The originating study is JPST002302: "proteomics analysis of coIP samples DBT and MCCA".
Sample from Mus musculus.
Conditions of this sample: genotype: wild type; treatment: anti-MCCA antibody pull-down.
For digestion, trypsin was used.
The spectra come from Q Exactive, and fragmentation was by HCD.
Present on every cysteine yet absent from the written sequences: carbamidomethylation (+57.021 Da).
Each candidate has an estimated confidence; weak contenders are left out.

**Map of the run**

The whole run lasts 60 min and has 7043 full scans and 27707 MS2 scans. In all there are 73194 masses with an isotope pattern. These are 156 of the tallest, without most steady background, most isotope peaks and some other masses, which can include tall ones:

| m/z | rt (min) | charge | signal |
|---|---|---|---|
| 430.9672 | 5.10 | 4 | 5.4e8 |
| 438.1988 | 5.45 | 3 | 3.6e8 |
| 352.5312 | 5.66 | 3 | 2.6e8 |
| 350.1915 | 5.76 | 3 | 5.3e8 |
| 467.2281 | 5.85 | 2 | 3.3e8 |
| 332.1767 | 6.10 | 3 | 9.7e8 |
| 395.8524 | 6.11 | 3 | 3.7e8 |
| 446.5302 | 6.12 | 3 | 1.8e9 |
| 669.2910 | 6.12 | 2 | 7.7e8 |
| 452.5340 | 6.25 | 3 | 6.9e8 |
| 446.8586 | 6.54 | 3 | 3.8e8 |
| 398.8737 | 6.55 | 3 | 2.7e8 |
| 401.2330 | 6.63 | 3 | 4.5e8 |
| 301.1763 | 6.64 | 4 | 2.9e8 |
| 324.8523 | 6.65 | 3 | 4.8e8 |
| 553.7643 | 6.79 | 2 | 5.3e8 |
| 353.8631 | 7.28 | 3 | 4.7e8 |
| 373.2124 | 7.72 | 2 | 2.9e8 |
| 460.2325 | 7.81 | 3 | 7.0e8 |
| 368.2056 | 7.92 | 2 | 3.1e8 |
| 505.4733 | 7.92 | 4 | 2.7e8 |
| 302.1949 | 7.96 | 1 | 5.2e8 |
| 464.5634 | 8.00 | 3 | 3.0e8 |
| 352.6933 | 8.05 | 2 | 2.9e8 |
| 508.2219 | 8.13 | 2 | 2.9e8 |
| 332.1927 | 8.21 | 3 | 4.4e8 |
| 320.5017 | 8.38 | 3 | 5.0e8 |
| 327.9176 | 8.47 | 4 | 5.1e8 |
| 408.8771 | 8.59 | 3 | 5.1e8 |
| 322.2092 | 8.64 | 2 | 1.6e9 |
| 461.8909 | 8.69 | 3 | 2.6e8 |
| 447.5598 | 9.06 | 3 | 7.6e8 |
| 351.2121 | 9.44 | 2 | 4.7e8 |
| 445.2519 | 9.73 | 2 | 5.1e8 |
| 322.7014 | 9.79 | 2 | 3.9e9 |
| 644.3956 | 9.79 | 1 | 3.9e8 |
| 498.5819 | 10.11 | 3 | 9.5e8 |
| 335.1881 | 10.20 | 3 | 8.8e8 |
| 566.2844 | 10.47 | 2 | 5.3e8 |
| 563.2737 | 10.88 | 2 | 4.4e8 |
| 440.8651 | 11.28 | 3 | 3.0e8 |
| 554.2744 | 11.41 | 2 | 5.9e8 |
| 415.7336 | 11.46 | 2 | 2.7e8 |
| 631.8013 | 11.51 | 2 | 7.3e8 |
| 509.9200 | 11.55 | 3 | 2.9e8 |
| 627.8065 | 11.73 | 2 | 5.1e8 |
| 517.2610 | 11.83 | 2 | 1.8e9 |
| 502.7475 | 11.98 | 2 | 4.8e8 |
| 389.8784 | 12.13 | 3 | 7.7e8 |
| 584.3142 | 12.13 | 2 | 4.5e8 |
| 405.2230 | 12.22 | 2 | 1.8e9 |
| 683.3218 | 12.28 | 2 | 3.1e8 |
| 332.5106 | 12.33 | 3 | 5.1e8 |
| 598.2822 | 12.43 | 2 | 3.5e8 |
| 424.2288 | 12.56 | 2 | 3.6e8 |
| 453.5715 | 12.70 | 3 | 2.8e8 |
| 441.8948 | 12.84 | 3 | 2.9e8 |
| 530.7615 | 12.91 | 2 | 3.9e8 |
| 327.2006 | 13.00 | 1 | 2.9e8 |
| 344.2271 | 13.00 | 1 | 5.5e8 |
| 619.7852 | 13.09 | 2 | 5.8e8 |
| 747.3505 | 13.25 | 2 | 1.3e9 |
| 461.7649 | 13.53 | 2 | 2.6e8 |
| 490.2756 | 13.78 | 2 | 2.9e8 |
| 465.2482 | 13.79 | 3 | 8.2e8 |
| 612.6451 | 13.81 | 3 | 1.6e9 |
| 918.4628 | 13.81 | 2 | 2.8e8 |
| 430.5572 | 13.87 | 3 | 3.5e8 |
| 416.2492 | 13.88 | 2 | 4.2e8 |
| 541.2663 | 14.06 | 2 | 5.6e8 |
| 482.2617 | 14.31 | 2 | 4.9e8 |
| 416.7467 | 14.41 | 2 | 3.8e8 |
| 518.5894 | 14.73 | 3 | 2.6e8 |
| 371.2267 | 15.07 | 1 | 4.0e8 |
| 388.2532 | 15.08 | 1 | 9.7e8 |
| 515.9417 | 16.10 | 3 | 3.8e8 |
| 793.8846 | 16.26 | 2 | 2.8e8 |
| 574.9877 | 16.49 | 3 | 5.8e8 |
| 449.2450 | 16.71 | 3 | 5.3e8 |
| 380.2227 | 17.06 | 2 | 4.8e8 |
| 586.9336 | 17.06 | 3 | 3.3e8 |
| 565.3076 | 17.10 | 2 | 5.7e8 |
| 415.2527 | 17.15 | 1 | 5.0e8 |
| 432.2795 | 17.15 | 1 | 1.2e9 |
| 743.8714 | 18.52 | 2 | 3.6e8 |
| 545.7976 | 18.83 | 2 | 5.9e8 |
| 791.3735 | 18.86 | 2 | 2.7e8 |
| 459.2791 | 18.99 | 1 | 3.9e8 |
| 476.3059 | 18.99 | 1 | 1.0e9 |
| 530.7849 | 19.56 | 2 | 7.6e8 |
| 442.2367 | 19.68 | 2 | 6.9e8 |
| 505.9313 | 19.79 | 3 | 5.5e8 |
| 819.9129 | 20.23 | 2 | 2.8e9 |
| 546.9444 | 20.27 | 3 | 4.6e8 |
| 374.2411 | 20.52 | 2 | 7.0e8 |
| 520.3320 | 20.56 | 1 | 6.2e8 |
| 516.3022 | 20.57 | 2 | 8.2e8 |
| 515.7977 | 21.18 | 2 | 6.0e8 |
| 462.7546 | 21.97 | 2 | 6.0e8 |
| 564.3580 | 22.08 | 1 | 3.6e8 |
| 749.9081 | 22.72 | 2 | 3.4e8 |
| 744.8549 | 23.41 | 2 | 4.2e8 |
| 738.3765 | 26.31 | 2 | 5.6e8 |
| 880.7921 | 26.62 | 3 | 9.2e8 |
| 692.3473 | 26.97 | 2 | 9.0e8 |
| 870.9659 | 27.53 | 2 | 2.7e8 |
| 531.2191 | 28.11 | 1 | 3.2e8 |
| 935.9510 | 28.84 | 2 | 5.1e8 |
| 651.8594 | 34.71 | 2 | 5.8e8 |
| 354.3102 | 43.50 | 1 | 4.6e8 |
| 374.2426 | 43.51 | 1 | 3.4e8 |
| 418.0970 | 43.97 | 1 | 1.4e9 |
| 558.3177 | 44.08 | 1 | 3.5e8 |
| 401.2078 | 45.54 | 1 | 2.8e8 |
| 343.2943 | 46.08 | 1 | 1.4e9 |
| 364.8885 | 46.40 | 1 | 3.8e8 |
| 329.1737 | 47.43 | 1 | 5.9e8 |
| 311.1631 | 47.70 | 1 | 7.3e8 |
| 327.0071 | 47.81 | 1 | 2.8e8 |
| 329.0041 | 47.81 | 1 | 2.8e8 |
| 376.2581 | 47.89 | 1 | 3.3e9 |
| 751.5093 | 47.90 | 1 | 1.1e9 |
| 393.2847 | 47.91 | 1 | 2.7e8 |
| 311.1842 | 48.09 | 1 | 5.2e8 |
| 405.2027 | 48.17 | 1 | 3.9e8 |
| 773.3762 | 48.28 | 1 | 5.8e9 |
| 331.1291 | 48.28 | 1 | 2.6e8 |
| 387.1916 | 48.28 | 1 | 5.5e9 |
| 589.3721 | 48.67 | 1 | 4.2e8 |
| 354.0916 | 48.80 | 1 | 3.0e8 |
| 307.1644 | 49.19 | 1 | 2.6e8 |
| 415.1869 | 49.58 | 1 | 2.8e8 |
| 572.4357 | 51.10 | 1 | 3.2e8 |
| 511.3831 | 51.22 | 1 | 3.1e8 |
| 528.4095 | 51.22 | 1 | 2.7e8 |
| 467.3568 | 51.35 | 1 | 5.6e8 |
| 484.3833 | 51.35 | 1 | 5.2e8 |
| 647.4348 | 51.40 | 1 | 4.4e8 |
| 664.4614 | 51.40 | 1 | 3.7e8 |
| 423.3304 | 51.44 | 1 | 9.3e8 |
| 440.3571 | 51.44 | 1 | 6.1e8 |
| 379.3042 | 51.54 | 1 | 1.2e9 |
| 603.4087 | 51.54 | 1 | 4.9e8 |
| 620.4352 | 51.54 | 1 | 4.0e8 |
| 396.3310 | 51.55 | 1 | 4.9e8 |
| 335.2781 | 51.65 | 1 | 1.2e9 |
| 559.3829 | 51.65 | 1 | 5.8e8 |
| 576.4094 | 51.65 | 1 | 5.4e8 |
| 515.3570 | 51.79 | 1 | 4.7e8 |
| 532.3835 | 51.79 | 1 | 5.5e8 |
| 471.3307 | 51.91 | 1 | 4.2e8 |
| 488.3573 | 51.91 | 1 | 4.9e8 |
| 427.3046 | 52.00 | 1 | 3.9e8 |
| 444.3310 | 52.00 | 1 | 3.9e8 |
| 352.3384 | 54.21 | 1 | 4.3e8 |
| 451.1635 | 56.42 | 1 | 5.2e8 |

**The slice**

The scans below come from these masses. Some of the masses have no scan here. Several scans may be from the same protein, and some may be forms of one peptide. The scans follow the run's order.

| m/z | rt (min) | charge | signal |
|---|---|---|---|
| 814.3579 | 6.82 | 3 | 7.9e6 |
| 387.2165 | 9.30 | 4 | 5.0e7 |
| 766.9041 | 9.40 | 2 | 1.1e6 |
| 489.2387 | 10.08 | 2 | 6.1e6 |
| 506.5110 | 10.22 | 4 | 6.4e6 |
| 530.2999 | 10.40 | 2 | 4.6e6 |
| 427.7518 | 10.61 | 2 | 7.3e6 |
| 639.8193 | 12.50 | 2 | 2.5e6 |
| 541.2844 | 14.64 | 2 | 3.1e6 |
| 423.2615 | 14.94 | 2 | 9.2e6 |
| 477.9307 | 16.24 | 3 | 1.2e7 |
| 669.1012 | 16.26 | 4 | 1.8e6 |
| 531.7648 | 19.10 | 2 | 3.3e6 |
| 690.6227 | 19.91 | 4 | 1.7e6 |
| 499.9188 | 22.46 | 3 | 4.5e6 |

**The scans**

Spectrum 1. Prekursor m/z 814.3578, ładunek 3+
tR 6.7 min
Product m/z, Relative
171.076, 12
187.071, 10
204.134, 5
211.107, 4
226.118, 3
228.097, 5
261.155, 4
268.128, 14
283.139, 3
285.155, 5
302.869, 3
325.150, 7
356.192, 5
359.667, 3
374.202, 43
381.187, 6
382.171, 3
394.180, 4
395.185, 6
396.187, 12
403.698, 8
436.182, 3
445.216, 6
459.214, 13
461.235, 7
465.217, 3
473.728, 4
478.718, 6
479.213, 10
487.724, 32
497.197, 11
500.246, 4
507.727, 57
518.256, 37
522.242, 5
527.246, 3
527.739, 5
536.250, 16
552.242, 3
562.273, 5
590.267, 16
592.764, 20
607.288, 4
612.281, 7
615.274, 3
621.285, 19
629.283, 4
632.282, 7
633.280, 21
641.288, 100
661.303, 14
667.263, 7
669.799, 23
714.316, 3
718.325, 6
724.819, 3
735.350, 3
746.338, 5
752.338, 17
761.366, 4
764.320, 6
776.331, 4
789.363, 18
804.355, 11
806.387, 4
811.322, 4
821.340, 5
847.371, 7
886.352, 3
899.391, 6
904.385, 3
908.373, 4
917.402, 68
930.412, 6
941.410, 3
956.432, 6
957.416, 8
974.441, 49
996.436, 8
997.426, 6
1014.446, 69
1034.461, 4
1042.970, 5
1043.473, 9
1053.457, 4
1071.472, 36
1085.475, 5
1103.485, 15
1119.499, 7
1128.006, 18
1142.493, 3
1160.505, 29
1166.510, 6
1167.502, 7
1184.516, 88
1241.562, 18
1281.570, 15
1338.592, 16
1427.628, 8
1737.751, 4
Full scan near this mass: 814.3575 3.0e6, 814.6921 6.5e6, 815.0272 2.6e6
Annotated peaks:
1160.505 → y13
776.331 → y18++
1281.570 → b15
764.320 → y9-H2O
821.340 → y10-H2O
1142.493 → y13-H2O
811.322 → y19-NH3++
930.412 → b11-NH3
Candidate sequences: {"SISSSVAGNSGGYGGSSFGGSSGFGGGR[Deamidated]": "30%"}

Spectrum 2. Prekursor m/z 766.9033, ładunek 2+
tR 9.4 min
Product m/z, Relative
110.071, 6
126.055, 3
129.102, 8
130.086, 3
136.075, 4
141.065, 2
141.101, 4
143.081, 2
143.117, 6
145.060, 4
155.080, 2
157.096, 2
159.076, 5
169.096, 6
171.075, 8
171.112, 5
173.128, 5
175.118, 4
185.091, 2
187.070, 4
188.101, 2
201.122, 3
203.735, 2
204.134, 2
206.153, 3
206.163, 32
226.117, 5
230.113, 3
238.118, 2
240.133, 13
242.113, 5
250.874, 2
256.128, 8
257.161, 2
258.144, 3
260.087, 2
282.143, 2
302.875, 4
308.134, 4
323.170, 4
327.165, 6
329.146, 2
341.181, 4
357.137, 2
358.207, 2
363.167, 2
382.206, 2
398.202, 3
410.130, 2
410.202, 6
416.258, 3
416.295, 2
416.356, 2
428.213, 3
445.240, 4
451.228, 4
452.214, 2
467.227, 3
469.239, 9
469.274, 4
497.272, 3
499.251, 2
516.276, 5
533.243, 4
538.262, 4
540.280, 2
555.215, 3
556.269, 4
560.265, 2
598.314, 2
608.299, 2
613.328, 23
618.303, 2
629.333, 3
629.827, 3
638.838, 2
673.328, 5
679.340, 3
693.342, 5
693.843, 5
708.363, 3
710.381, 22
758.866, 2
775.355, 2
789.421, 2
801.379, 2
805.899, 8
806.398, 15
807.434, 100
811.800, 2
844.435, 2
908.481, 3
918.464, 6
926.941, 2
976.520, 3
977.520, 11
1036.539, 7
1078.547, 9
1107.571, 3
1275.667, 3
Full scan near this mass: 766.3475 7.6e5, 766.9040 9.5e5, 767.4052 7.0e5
Annotated peaks:
204.134 → y2
516.276 → y6
613.328 → y7
710.381 → y8
807.434 → y9
1036.539 → y11
1107.571 → y12
1275.667 → y14
171.112 → b2
258.144 → b3
497.272 → b6
598.314 → b7
129.102 → y1-H2O
130.086 → y1-NH3
257.161 → y3-H2O
499.251 → y6-NH3
789.421 → y9-H2O
918.464 → y10-NH3
629.333 → y14-H2O++
629.827 → y14-NH3++
240.133 → b3-H2O
708.363 → b8-H2O
806.398 → b9-NH3
143.117 → a2
469.274 → a6
141.101 → internal-PA-CO
143.081 → internal-AA
145.060 → internal-SG
157.096 → internal-SP-CO
169.096 → internal-PA
185.091 → internal-SP
226.117 → internal-QP
230.113 → internal-TQ
238.118 → internal-SPA-H2O
242.113 → internal-PSG
256.128 → internal-SPA
282.143 → internal-PPS
323.170 → internal-QPP
327.165 → internal-TQP
341.181 → internal-PAAT
398.202 → internal-ATQP
410.202 → internal-PPSGA
467.227 → internal-PPSGAG
469.239 → internal-PAATQ
Candidate sequences: {"AVSPAATQPPPPSGAGK": "99%"}

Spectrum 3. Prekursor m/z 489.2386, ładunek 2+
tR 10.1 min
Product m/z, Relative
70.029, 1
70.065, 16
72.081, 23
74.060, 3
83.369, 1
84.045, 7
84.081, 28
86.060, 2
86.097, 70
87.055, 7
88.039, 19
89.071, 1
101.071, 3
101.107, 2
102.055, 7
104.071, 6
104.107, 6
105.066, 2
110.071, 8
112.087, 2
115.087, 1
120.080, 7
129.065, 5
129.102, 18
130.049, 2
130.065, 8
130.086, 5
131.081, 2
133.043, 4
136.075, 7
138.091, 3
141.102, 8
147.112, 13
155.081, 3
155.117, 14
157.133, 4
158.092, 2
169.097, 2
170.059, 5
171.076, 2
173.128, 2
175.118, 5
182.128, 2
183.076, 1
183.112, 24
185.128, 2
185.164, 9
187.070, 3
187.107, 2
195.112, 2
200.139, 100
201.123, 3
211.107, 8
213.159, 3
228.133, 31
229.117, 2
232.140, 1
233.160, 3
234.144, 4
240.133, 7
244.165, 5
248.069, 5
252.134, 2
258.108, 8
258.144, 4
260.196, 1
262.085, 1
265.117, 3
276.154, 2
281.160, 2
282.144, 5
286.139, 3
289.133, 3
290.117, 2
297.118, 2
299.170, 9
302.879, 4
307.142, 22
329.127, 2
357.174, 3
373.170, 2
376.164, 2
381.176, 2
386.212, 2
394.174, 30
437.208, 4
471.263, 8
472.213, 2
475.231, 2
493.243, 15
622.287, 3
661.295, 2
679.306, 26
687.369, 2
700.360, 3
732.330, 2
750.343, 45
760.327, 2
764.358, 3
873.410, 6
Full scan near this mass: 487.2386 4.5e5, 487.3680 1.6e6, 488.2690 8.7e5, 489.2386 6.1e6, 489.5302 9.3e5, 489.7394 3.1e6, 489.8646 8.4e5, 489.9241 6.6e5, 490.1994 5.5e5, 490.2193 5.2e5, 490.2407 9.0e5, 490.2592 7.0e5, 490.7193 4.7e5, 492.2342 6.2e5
Annotated peaks:
147.112 → y1
307.142 → y2
394.174 → y3
493.243 → y4
622.287 → y5
679.306 → y6
750.343 → y7
228.133 → b2
299.170 → b3
129.102 → y1-H2O
130.086 → y1-NH3
289.133 → y2-H2O
290.117 → y2-NH3
376.164 → y3-H2O
475.231 → y4-H2O
661.295 → y6-H2O
732.330 → y7-H2O
211.107 → b2-NH3
281.160 → b3-H2O
282.144 → b3-NH3
87.055 → a1
200.139 → a2
101.071 → internal-AG-CO
129.065 → internal-AG
157.133 → internal-LA-CO
169.097 → internal-VS-H2O
185.128 → internal-LA
187.070 → internal-GE
187.107 → internal-VS
201.123 → internal-EV-CO
229.117 → internal-EV
248.069 → internal-SC
258.108 → internal-AGE
286.139 → internal-GEV
357.174 → internal-AGEV
373.170 → internal-GEVS
72.081 → V immonium
84.045 → E-H2O immonium
84.081 → K-NH3 immonium
86.097 → L/I immonium
101.107 → K immonium
102.055 → E immonium
133.043 → C(cam) immonium
Candidate sequences: {"NLAGEVSCK": "99%"}

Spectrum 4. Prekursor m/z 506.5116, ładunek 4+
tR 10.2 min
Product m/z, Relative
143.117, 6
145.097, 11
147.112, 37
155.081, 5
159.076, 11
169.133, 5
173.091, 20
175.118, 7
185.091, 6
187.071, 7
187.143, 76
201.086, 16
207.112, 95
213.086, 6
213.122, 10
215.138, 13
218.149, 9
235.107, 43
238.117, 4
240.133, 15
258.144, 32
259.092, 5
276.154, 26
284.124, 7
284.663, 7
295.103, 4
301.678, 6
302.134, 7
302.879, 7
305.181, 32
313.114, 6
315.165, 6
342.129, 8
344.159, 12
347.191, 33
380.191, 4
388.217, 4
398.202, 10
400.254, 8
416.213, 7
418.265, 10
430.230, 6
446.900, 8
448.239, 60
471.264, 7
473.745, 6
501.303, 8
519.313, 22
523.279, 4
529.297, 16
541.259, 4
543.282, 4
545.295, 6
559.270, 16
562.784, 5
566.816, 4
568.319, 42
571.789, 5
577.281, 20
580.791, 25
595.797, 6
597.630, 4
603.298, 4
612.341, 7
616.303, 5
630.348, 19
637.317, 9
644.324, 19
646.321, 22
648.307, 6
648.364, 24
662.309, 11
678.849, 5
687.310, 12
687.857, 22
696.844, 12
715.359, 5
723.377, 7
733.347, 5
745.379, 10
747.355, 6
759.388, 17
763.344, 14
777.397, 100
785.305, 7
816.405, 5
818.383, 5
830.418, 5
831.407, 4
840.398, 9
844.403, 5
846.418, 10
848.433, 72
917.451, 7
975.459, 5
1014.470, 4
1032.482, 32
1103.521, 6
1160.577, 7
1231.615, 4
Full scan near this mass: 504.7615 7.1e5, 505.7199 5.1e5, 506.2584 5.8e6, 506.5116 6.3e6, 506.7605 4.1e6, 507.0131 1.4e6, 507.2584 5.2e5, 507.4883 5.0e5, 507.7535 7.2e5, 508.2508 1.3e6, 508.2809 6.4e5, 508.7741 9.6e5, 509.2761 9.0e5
Annotated peaks: -
Candidate sequences: no reliable match

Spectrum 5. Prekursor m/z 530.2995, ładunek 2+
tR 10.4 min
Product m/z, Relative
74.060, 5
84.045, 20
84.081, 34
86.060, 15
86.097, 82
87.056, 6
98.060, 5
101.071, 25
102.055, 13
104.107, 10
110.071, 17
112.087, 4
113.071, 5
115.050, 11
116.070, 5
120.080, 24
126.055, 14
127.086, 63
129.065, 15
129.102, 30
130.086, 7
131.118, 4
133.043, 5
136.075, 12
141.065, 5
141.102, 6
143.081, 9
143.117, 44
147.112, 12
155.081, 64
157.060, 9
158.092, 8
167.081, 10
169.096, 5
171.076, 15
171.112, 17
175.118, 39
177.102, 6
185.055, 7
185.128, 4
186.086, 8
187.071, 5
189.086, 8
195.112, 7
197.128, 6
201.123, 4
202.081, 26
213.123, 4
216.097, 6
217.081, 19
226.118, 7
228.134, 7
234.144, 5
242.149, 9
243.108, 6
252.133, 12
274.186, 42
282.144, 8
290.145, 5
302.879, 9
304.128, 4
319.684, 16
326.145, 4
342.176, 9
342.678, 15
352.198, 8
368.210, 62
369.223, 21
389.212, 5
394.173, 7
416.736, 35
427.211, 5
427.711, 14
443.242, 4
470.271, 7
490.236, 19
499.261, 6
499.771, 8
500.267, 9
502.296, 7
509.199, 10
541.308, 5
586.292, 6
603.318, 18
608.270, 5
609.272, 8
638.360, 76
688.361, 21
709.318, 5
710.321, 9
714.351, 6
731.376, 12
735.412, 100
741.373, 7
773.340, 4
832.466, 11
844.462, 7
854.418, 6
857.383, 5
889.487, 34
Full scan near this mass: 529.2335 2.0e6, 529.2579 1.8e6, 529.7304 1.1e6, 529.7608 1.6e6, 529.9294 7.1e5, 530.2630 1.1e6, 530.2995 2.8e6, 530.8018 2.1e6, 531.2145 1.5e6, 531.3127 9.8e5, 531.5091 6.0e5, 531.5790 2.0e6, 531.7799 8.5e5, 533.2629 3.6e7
Annotated peaks:
175.118 → y1
369.223 → y3
470.271 → y4
541.308 → y5
638.360 → y6
319.684 → y6++
735.412 → y7
368.210 → y7++
832.466 → y8
416.736 → y8++
889.487 → y9
171.112 → b2
228.134 → b3
158.092 → y1-NH3
352.198 → y3-NH3
143.117 → a2
252.133 → internal-GPP
74.060 → T immonium
112.087 → R-NH3 immonium
Candidate sequences: {"AVGPPPATPPR": "99%"}

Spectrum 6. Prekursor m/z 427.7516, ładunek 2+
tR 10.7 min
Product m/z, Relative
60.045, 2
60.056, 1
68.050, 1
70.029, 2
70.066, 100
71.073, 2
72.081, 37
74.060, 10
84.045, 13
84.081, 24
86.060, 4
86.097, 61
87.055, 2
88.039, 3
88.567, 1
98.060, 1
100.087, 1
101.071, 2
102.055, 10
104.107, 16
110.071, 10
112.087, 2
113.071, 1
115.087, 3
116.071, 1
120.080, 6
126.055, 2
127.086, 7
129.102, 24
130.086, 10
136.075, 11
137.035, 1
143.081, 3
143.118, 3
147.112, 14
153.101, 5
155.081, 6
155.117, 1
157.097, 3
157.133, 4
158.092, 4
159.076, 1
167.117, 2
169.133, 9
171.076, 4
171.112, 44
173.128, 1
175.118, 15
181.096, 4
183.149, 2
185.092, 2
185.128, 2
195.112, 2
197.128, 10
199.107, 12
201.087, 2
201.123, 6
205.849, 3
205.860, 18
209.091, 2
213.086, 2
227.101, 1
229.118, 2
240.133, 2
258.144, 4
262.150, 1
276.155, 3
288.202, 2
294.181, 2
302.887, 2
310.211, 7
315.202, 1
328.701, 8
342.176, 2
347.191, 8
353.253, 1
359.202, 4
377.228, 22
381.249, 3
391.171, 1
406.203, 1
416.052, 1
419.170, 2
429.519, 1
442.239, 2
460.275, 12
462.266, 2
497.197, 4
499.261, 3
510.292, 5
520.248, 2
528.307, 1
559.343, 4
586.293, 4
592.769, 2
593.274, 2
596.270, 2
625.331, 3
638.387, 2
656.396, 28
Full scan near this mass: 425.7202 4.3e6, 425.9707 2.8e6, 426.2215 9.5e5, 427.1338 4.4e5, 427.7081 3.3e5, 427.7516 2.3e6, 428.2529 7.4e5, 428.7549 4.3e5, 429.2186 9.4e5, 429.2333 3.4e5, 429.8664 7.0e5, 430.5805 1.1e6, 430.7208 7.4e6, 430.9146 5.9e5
Annotated peaks:
147.112 → y1
276.155 → y2
347.191 → y3
460.275 → y4
559.343 → y5
656.396 → y6
328.701 → y6++
377.228 → y7++
199.107 → b2
129.102 → y1-H2O
130.086 → y1-NH3
258.144 → y2-H2O
638.387 → y6-H2O
181.096 → b2-H2O
74.060 → a1
171.112 → a2
157.133 → internal-LA-CO
167.117 → internal-PP-CO
169.133 → internal-PV-CO
185.128 → internal-LA
195.112 → internal-PP
197.128 → internal-PV
201.087 → internal-AE
294.181 → internal-PPV
310.211 → internal-PVL
381.249 → internal-PVLA
510.292 → internal-PVLAE
70.066 → P immonium
72.081 → V immonium
84.045 → E-H2O immonium
84.081 → K-NH3 immonium
86.097 → L/I immonium
102.055 → E immonium
Candidate sequences: {"TPPVLAEK": "99%"}

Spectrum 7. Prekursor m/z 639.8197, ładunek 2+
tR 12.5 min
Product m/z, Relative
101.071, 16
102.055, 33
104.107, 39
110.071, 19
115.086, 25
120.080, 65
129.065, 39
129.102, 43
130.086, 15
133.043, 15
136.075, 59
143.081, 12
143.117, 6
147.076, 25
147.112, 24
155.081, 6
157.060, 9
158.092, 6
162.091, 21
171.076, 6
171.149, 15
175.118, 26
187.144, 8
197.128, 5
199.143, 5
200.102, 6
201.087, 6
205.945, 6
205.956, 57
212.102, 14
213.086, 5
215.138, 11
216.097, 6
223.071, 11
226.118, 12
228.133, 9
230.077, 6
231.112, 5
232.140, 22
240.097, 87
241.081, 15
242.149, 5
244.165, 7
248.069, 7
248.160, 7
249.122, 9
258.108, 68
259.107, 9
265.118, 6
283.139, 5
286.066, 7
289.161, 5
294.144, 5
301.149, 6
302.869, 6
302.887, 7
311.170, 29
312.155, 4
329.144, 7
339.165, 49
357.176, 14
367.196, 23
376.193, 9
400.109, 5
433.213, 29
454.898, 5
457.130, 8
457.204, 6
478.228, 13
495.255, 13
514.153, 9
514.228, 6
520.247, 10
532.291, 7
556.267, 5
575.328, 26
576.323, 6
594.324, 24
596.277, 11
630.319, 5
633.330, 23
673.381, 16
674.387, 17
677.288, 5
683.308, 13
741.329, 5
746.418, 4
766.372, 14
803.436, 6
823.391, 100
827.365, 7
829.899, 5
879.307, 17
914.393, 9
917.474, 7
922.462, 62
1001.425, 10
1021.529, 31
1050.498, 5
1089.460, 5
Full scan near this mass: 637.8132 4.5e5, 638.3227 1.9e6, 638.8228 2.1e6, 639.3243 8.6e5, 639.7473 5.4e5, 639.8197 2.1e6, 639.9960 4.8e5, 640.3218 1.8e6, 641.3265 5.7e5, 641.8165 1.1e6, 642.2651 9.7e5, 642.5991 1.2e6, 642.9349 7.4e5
Annotated peaks:
147.112 → y1
367.196 → y3
495.255 → y4
594.324 → y5
766.372 → y7
823.391 → y8
922.462 → y9
1021.529 → y10
258.108 → b2
357.176 → b3
129.102 → y1-H2O
130.086 → y1-NH3
478.228 → y4-NH3
240.097 → b2-H2O
241.081 → b2-NH3
339.165 → b3-H2O
102.055 → a1
230.077 → internal-GGD
329.144 → internal-VGGD
101.071 → Q immonium
136.075 → Y immonium
Candidate sequences: {"EQVVGGDVQGYK": "99%"}

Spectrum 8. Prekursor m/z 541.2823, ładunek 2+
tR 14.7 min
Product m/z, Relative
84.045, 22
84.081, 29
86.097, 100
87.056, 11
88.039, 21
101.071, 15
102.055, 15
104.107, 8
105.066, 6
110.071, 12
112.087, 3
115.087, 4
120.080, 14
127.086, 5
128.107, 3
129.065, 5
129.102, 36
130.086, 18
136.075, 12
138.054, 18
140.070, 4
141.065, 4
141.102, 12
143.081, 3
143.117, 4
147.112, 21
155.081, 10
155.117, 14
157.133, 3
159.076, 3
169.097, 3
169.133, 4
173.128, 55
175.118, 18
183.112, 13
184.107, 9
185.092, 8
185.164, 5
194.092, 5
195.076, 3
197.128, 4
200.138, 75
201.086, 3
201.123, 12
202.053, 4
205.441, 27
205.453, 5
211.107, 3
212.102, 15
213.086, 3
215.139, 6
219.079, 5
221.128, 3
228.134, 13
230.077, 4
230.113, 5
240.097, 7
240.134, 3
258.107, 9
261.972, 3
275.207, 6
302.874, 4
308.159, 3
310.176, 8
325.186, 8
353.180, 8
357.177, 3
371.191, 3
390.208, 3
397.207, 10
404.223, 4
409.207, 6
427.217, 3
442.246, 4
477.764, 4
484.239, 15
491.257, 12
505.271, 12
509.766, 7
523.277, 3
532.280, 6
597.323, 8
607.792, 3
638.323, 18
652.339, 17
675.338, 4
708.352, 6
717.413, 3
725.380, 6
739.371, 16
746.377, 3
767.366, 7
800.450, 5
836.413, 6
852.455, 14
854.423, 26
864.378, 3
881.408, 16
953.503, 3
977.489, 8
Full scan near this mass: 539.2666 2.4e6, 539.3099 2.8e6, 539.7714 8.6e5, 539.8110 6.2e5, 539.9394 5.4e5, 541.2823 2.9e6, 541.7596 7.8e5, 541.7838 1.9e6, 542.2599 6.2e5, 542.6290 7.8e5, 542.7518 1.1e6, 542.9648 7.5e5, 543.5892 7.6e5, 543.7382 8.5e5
Annotated peaks:
175.118 → y1
390.208 → y3
491.257 → y4
638.323 → y5
739.371 → y6
852.455 → y7
953.503 → y8
230.113 → b2
212.102 → b2-H2O
213.086 → b2-NH3
325.186 → b3-H2O
427.217 → b4-NH3
675.338 → b6-NH3
101.071 → a1
532.280 → precursor-H2O++
84.045 → Q-NH3 immonium
86.097 → L/I immonium
87.056 → N immonium
112.087 → R-NH3 immonium
120.080 → F immonium
Candidate sequences: {"QTLTFTTNR": "99%"}
Probable co-eluting peptide: SLNDFTTQR, 2+, precursor 541.27. Ions: b2 201.123, y3 404.223, y4 505.271, y5 652.339, y6 767.366, y7 881.408

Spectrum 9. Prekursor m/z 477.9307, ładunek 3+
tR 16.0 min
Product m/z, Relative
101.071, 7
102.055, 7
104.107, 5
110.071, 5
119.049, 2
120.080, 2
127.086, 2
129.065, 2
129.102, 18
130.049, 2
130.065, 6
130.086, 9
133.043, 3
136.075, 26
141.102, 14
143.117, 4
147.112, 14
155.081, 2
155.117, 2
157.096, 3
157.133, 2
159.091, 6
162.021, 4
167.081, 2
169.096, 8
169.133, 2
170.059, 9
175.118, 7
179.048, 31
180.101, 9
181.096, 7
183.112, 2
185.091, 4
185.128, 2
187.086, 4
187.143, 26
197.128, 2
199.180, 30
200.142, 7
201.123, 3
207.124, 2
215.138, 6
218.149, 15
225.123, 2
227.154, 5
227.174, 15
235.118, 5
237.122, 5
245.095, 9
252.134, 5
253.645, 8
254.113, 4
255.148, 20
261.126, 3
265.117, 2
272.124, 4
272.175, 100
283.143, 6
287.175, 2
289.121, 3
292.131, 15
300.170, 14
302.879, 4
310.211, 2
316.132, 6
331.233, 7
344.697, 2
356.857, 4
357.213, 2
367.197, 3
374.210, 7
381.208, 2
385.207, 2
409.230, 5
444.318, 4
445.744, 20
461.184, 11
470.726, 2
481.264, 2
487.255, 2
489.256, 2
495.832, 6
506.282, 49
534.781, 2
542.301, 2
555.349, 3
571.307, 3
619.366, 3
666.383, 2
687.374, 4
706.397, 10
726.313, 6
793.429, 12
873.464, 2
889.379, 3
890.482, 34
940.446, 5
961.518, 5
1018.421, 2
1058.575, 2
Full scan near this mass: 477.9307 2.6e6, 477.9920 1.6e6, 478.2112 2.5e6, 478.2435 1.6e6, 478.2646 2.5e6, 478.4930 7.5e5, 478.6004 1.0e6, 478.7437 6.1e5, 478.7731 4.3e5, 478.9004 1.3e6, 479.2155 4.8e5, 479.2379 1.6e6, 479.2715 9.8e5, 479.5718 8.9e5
Annotated peaks:
175.118 → y1
272.175 → y2
409.230 → y3
506.282 → y4
253.645 → y4++
619.366 → y5
706.397 → y6
793.429 → y7
890.482 → y8
445.744 → y8++
961.518 → y9
481.264 → y9++
1058.575 → y10
227.174 → b2
374.210 → b3
542.301 → b5
489.256 → y4-NH3
344.697 → y6-H2O++
873.464 → y8-NH3
310.211 → b3-CH4SO
199.180 → a2
141.102 → internal-PA-CO
157.096 → internal-PS-CO
167.081 → internal-PS-H2O
169.096 → internal-PA
183.112 → internal-SL-H2O
185.091 → internal-PS
201.123 → internal-SL
207.124 → internal-PH-CO
235.118 → internal-PH
245.095 → internal-M[Oxidation]P
254.113 → internal-PSS-H2O
261.126 → internal-IM[Oxidation]
272.124 → internal-PSS
316.132 → internal-M[Oxidation]PA
385.207 → internal-PSSL
110.071 → H immonium
Candidate sequences: {"LIM[Oxidation]PAPSSLPHPR": "99%"}

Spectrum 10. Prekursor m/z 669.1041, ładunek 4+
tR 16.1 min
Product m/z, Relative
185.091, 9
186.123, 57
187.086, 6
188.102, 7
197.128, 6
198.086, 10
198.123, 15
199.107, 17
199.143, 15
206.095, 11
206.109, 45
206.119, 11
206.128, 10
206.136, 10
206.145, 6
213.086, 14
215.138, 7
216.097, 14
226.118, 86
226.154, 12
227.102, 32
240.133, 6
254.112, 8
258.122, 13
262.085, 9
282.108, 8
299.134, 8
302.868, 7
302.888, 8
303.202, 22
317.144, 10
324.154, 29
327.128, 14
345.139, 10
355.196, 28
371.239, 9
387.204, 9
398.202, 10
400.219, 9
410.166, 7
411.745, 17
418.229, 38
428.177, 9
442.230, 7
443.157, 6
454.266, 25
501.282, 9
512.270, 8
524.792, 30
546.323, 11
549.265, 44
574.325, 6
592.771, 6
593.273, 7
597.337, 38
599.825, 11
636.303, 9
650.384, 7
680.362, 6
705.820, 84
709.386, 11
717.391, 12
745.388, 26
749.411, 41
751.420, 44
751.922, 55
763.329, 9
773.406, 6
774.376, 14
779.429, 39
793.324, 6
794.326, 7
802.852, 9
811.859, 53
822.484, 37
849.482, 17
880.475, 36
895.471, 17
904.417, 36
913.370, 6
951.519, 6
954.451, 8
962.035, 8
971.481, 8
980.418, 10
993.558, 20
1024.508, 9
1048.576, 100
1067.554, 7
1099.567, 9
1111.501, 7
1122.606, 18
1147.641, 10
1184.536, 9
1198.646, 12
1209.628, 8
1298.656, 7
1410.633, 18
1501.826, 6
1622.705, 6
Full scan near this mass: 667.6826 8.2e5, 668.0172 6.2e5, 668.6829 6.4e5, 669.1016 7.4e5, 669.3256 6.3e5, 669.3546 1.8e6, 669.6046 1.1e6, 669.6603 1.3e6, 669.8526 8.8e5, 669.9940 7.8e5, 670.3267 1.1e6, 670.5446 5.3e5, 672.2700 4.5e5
Annotated peaks:
371.239 → y3
186.123 → y3++
597.337 → y5
822.484 → y7
411.745 → y7++
951.519 → y8
1048.576 → y9
524.792 → y9++
1147.641 → y10
574.325 → y10++
1501.826 → y13
751.420 → y13++
501.282 → y13+++
849.482 → y15++
962.035 → y17++
749.411 → y20+++
428.177 → b4
282.108 → b3-H2O
410.166 → b4-H2O
324.154 → internal-PPE
355.196 → internal-PEK
454.266 → internal-VPEK
549.265 → internal-PQPPE
650.384 → internal-PVPEKV
680.362 → internal-PEKVPE
751.922 → y13++ isotope
Candidate sequences: {"DSPQPPEPQPVPEKVPEPKPEPVR": "90%"}

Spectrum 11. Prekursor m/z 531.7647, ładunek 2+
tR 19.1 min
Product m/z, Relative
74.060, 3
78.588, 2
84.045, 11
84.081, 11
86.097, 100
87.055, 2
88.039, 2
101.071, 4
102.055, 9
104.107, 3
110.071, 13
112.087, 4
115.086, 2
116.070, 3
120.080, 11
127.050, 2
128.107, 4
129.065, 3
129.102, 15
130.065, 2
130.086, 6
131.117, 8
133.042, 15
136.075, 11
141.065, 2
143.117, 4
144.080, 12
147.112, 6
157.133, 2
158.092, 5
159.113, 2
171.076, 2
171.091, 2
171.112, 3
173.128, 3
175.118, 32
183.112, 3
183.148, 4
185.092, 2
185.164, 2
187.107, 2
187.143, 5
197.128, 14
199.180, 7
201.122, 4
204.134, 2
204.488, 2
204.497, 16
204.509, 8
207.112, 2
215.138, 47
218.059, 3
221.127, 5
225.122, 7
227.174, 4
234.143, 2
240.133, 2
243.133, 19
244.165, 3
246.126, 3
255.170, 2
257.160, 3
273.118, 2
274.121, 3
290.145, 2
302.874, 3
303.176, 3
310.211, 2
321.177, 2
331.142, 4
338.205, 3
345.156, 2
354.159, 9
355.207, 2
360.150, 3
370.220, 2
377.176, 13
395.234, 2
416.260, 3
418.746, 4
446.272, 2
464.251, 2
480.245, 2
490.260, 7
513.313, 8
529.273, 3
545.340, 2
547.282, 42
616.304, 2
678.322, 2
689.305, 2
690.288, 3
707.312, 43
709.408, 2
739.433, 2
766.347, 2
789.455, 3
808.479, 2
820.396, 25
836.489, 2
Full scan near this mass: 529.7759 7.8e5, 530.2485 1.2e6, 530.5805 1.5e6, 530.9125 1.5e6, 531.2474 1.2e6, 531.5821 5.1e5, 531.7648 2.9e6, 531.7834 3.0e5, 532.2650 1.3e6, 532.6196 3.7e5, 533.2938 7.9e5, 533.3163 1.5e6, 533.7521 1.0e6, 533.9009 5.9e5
Annotated peaks:
175.118 → y1
290.145 → y2
377.176 → y3
490.260 → y4
547.282 → y5
707.312 → y6
354.159 → y6++
820.396 → y7
243.133 → b2
158.092 → y1-NH3
273.118 → y2-NH3
360.150 → y3-NH3
529.273 → y5-H2O
689.305 → y6-H2O
690.288 → y6-NH3
345.156 → y6-H2O++
225.122 → b2-H2O
338.205 → b3-H2O
102.055 → a1
215.138 → a2
143.117 → internal-GL-CO
171.112 → internal-GL
173.128 → internal-LS-CO
183.112 → internal-LS-H2O
199.180 → internal-LL-CO
201.122 → internal-LS
218.059 → internal-CG
227.174 → internal-LL
246.126 → internal-LC-CO
274.121 → internal-LC
331.142 → internal-LCG
84.045 → E-H2O immonium
86.097 → L/I immonium
88.039 → D immonium
112.087 → R-NH3 immonium
133.042 → C(cam) immonium
Candidate sequences: {"ELLCGLSDR": "99%"}

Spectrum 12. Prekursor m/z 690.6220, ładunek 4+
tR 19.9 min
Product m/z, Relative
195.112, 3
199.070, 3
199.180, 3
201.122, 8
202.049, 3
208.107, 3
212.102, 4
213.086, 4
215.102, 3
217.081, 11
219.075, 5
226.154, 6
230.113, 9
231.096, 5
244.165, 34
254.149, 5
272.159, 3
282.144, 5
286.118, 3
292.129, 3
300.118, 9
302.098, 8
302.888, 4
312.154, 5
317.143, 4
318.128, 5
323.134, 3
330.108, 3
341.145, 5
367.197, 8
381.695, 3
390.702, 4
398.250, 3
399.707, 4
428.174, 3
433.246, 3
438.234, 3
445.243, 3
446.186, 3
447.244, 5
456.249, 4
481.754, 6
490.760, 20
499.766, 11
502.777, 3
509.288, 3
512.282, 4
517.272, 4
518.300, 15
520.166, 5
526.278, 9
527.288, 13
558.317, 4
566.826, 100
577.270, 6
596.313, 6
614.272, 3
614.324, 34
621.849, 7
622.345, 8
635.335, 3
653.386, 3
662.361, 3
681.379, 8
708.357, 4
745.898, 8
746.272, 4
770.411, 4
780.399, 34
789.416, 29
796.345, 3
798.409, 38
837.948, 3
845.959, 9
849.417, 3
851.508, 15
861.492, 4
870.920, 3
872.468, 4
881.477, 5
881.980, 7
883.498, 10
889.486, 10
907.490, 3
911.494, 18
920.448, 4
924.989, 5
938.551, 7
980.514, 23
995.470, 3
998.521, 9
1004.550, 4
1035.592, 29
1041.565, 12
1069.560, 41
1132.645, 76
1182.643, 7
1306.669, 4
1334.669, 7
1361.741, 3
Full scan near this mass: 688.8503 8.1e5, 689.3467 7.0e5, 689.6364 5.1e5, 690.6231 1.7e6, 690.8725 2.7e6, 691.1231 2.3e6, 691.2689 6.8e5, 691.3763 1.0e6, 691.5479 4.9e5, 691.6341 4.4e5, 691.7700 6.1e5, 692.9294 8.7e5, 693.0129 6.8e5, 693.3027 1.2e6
Annotated peaks:
244.165 → y2
851.508 → y8
1035.592 → y10
518.300 → y10++
1132.645 → y11
566.826 → y11++
1361.741 → y13
681.379 → y13++
745.898 → y14++
789.416 → y15++
845.959 → y16++
881.477 → y17++
924.989 → y18++
398.250 → b3
527.288 → b4
614.324 → b5
798.409 → b7
399.707 → b7++
911.494 → b8
456.249 → b8++
998.521 → b9
499.766 → b9++
1069.560 → b10
1182.643 → b11
226.154 → y2-H2O
558.317 → y11-NH3++
621.849 → y12-H2O++
622.345 → y12-NH3++
872.468 → y17-H2O++
596.313 → b5-H2O
780.399 → b7-H2O
390.702 → b7-H2O++
447.244 → b8-H2O++
980.514 → b9-H2O
490.760 → b9-H2O++
526.278 → b10-H2O++
770.411 → a7
883.498 → a8
1041.565 → a10
195.112 → internal-PP
199.070 → internal-ES-H2O
201.122 → internal-SL
212.102 → internal-TQ-H2O
213.086 → internal-ET-H2O
217.081 → internal-ES
230.113 → internal-TQ
231.096 → internal-ET
254.149 → internal-LSA-H2O
272.159 → internal-LSA
282.144 → internal-PPS
300.118 → internal-SET-H2O
318.128 → internal-SET
446.186 → internal-SETQ
881.980 → y17++ isotope
Candidate sequences: {"RLQESPSLSALSETQPPSPARPSVPK": "99%"}

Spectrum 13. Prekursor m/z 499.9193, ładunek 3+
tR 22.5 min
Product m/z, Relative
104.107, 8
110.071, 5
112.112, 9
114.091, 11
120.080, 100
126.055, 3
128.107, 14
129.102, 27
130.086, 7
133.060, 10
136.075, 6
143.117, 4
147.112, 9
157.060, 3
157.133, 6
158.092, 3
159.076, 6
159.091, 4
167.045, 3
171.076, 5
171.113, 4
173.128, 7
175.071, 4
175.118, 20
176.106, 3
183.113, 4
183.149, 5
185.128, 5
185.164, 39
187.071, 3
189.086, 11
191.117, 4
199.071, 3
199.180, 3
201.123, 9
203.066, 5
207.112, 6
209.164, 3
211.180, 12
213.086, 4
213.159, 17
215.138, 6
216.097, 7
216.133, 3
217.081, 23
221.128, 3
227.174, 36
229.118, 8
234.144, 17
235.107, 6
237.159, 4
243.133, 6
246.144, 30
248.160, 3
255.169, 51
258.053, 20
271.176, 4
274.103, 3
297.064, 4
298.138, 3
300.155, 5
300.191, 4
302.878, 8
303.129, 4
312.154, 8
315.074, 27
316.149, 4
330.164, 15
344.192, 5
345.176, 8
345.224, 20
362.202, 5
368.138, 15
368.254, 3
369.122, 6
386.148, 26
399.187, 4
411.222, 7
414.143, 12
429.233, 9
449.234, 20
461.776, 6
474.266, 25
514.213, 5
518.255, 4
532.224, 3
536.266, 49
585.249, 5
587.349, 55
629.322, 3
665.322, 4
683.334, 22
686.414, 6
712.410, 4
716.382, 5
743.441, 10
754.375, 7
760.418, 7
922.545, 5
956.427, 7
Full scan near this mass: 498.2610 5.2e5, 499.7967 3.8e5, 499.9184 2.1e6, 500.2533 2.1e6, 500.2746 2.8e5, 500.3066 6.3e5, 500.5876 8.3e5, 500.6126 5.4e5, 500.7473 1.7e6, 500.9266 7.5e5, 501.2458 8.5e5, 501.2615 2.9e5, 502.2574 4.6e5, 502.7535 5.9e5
Annotated peaks:
147.112 → y1
234.144 → y2
362.202 → y3
449.234 → y4
536.266 → y5
683.334 → y6
754.375 → y7
956.427 → y9
213.159 → b2
300.191 → b3
429.233 → b4
129.102 → y1-H2O
130.086 → y1-NH3
216.133 → y2-H2O
344.192 → y3-H2O
345.176 → y3-NH3
518.255 → y5-H2O
665.322 → y6-H2O
411.222 → b4-H2O
185.164 → a2
274.103 → internal-SDA
298.138 → internal-LSD-H2O
303.129 → internal-SSQ
312.154 → internal-ISE-H2O
316.149 → internal-LSD
330.164 → internal-ISE
120.080 → F immonium
Candidate sequences: {"VISELSDAFSSQSK": "99%"}

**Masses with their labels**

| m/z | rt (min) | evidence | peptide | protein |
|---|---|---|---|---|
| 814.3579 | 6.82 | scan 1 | SISSSVAGNSGGYGGSSFGGSSGFGGGR[Deamidated] (only a guess) | Krt2 (or a close relative), a contaminant, if the peptide is right |
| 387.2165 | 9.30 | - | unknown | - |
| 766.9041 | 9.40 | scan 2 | AVSPAATQPPPPSGAGK | Speg |
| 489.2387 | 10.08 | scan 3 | NLAGEVSCK | Speg |
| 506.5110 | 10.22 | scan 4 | unknown | - |
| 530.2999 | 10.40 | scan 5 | AVGPPPATPPR | Speg |
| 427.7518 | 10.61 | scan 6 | TPPVLAEK | Speg |
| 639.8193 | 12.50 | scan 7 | EQVVGGDVQGYK | Xirp1 |
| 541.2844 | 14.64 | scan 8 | QTLTFTTNR | Speg |
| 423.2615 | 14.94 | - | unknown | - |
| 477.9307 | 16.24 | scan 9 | LIM[Oxidation]PAPSSLPHPR | Sorbs1 |
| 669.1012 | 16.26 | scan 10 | DSPQPPEPQPVPEKVPEPKPEPVR | Speg |
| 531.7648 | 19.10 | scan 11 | ELLCGLSDR | Speg |
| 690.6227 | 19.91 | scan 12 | RLQESPSLSALSETQPPSPARPSVPK | Speg |
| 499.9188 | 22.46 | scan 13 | VISELSDAFSSQSK | Sorbs1 |

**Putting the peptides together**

- Scans 2, 3, 5, 6, 8, 10, 11 and 12: 8 peptides of Striated muscle-specific serine/threonine-protein kinase (Speg, Q62407). These scans cover residues 552-568, 1566-1574, 2165-2190, 2206-2229, 2303-2310, 2840-2850, 3041-3049 and 3224-3232 of its 3262 residues.
- Scans 9 and 13: 2 peptides of Sorbin and SH3 domain containing 1 (Sorbs1, A0A668KL65). These scans cover residues 638-650 and 774-787 of its 1005 residues.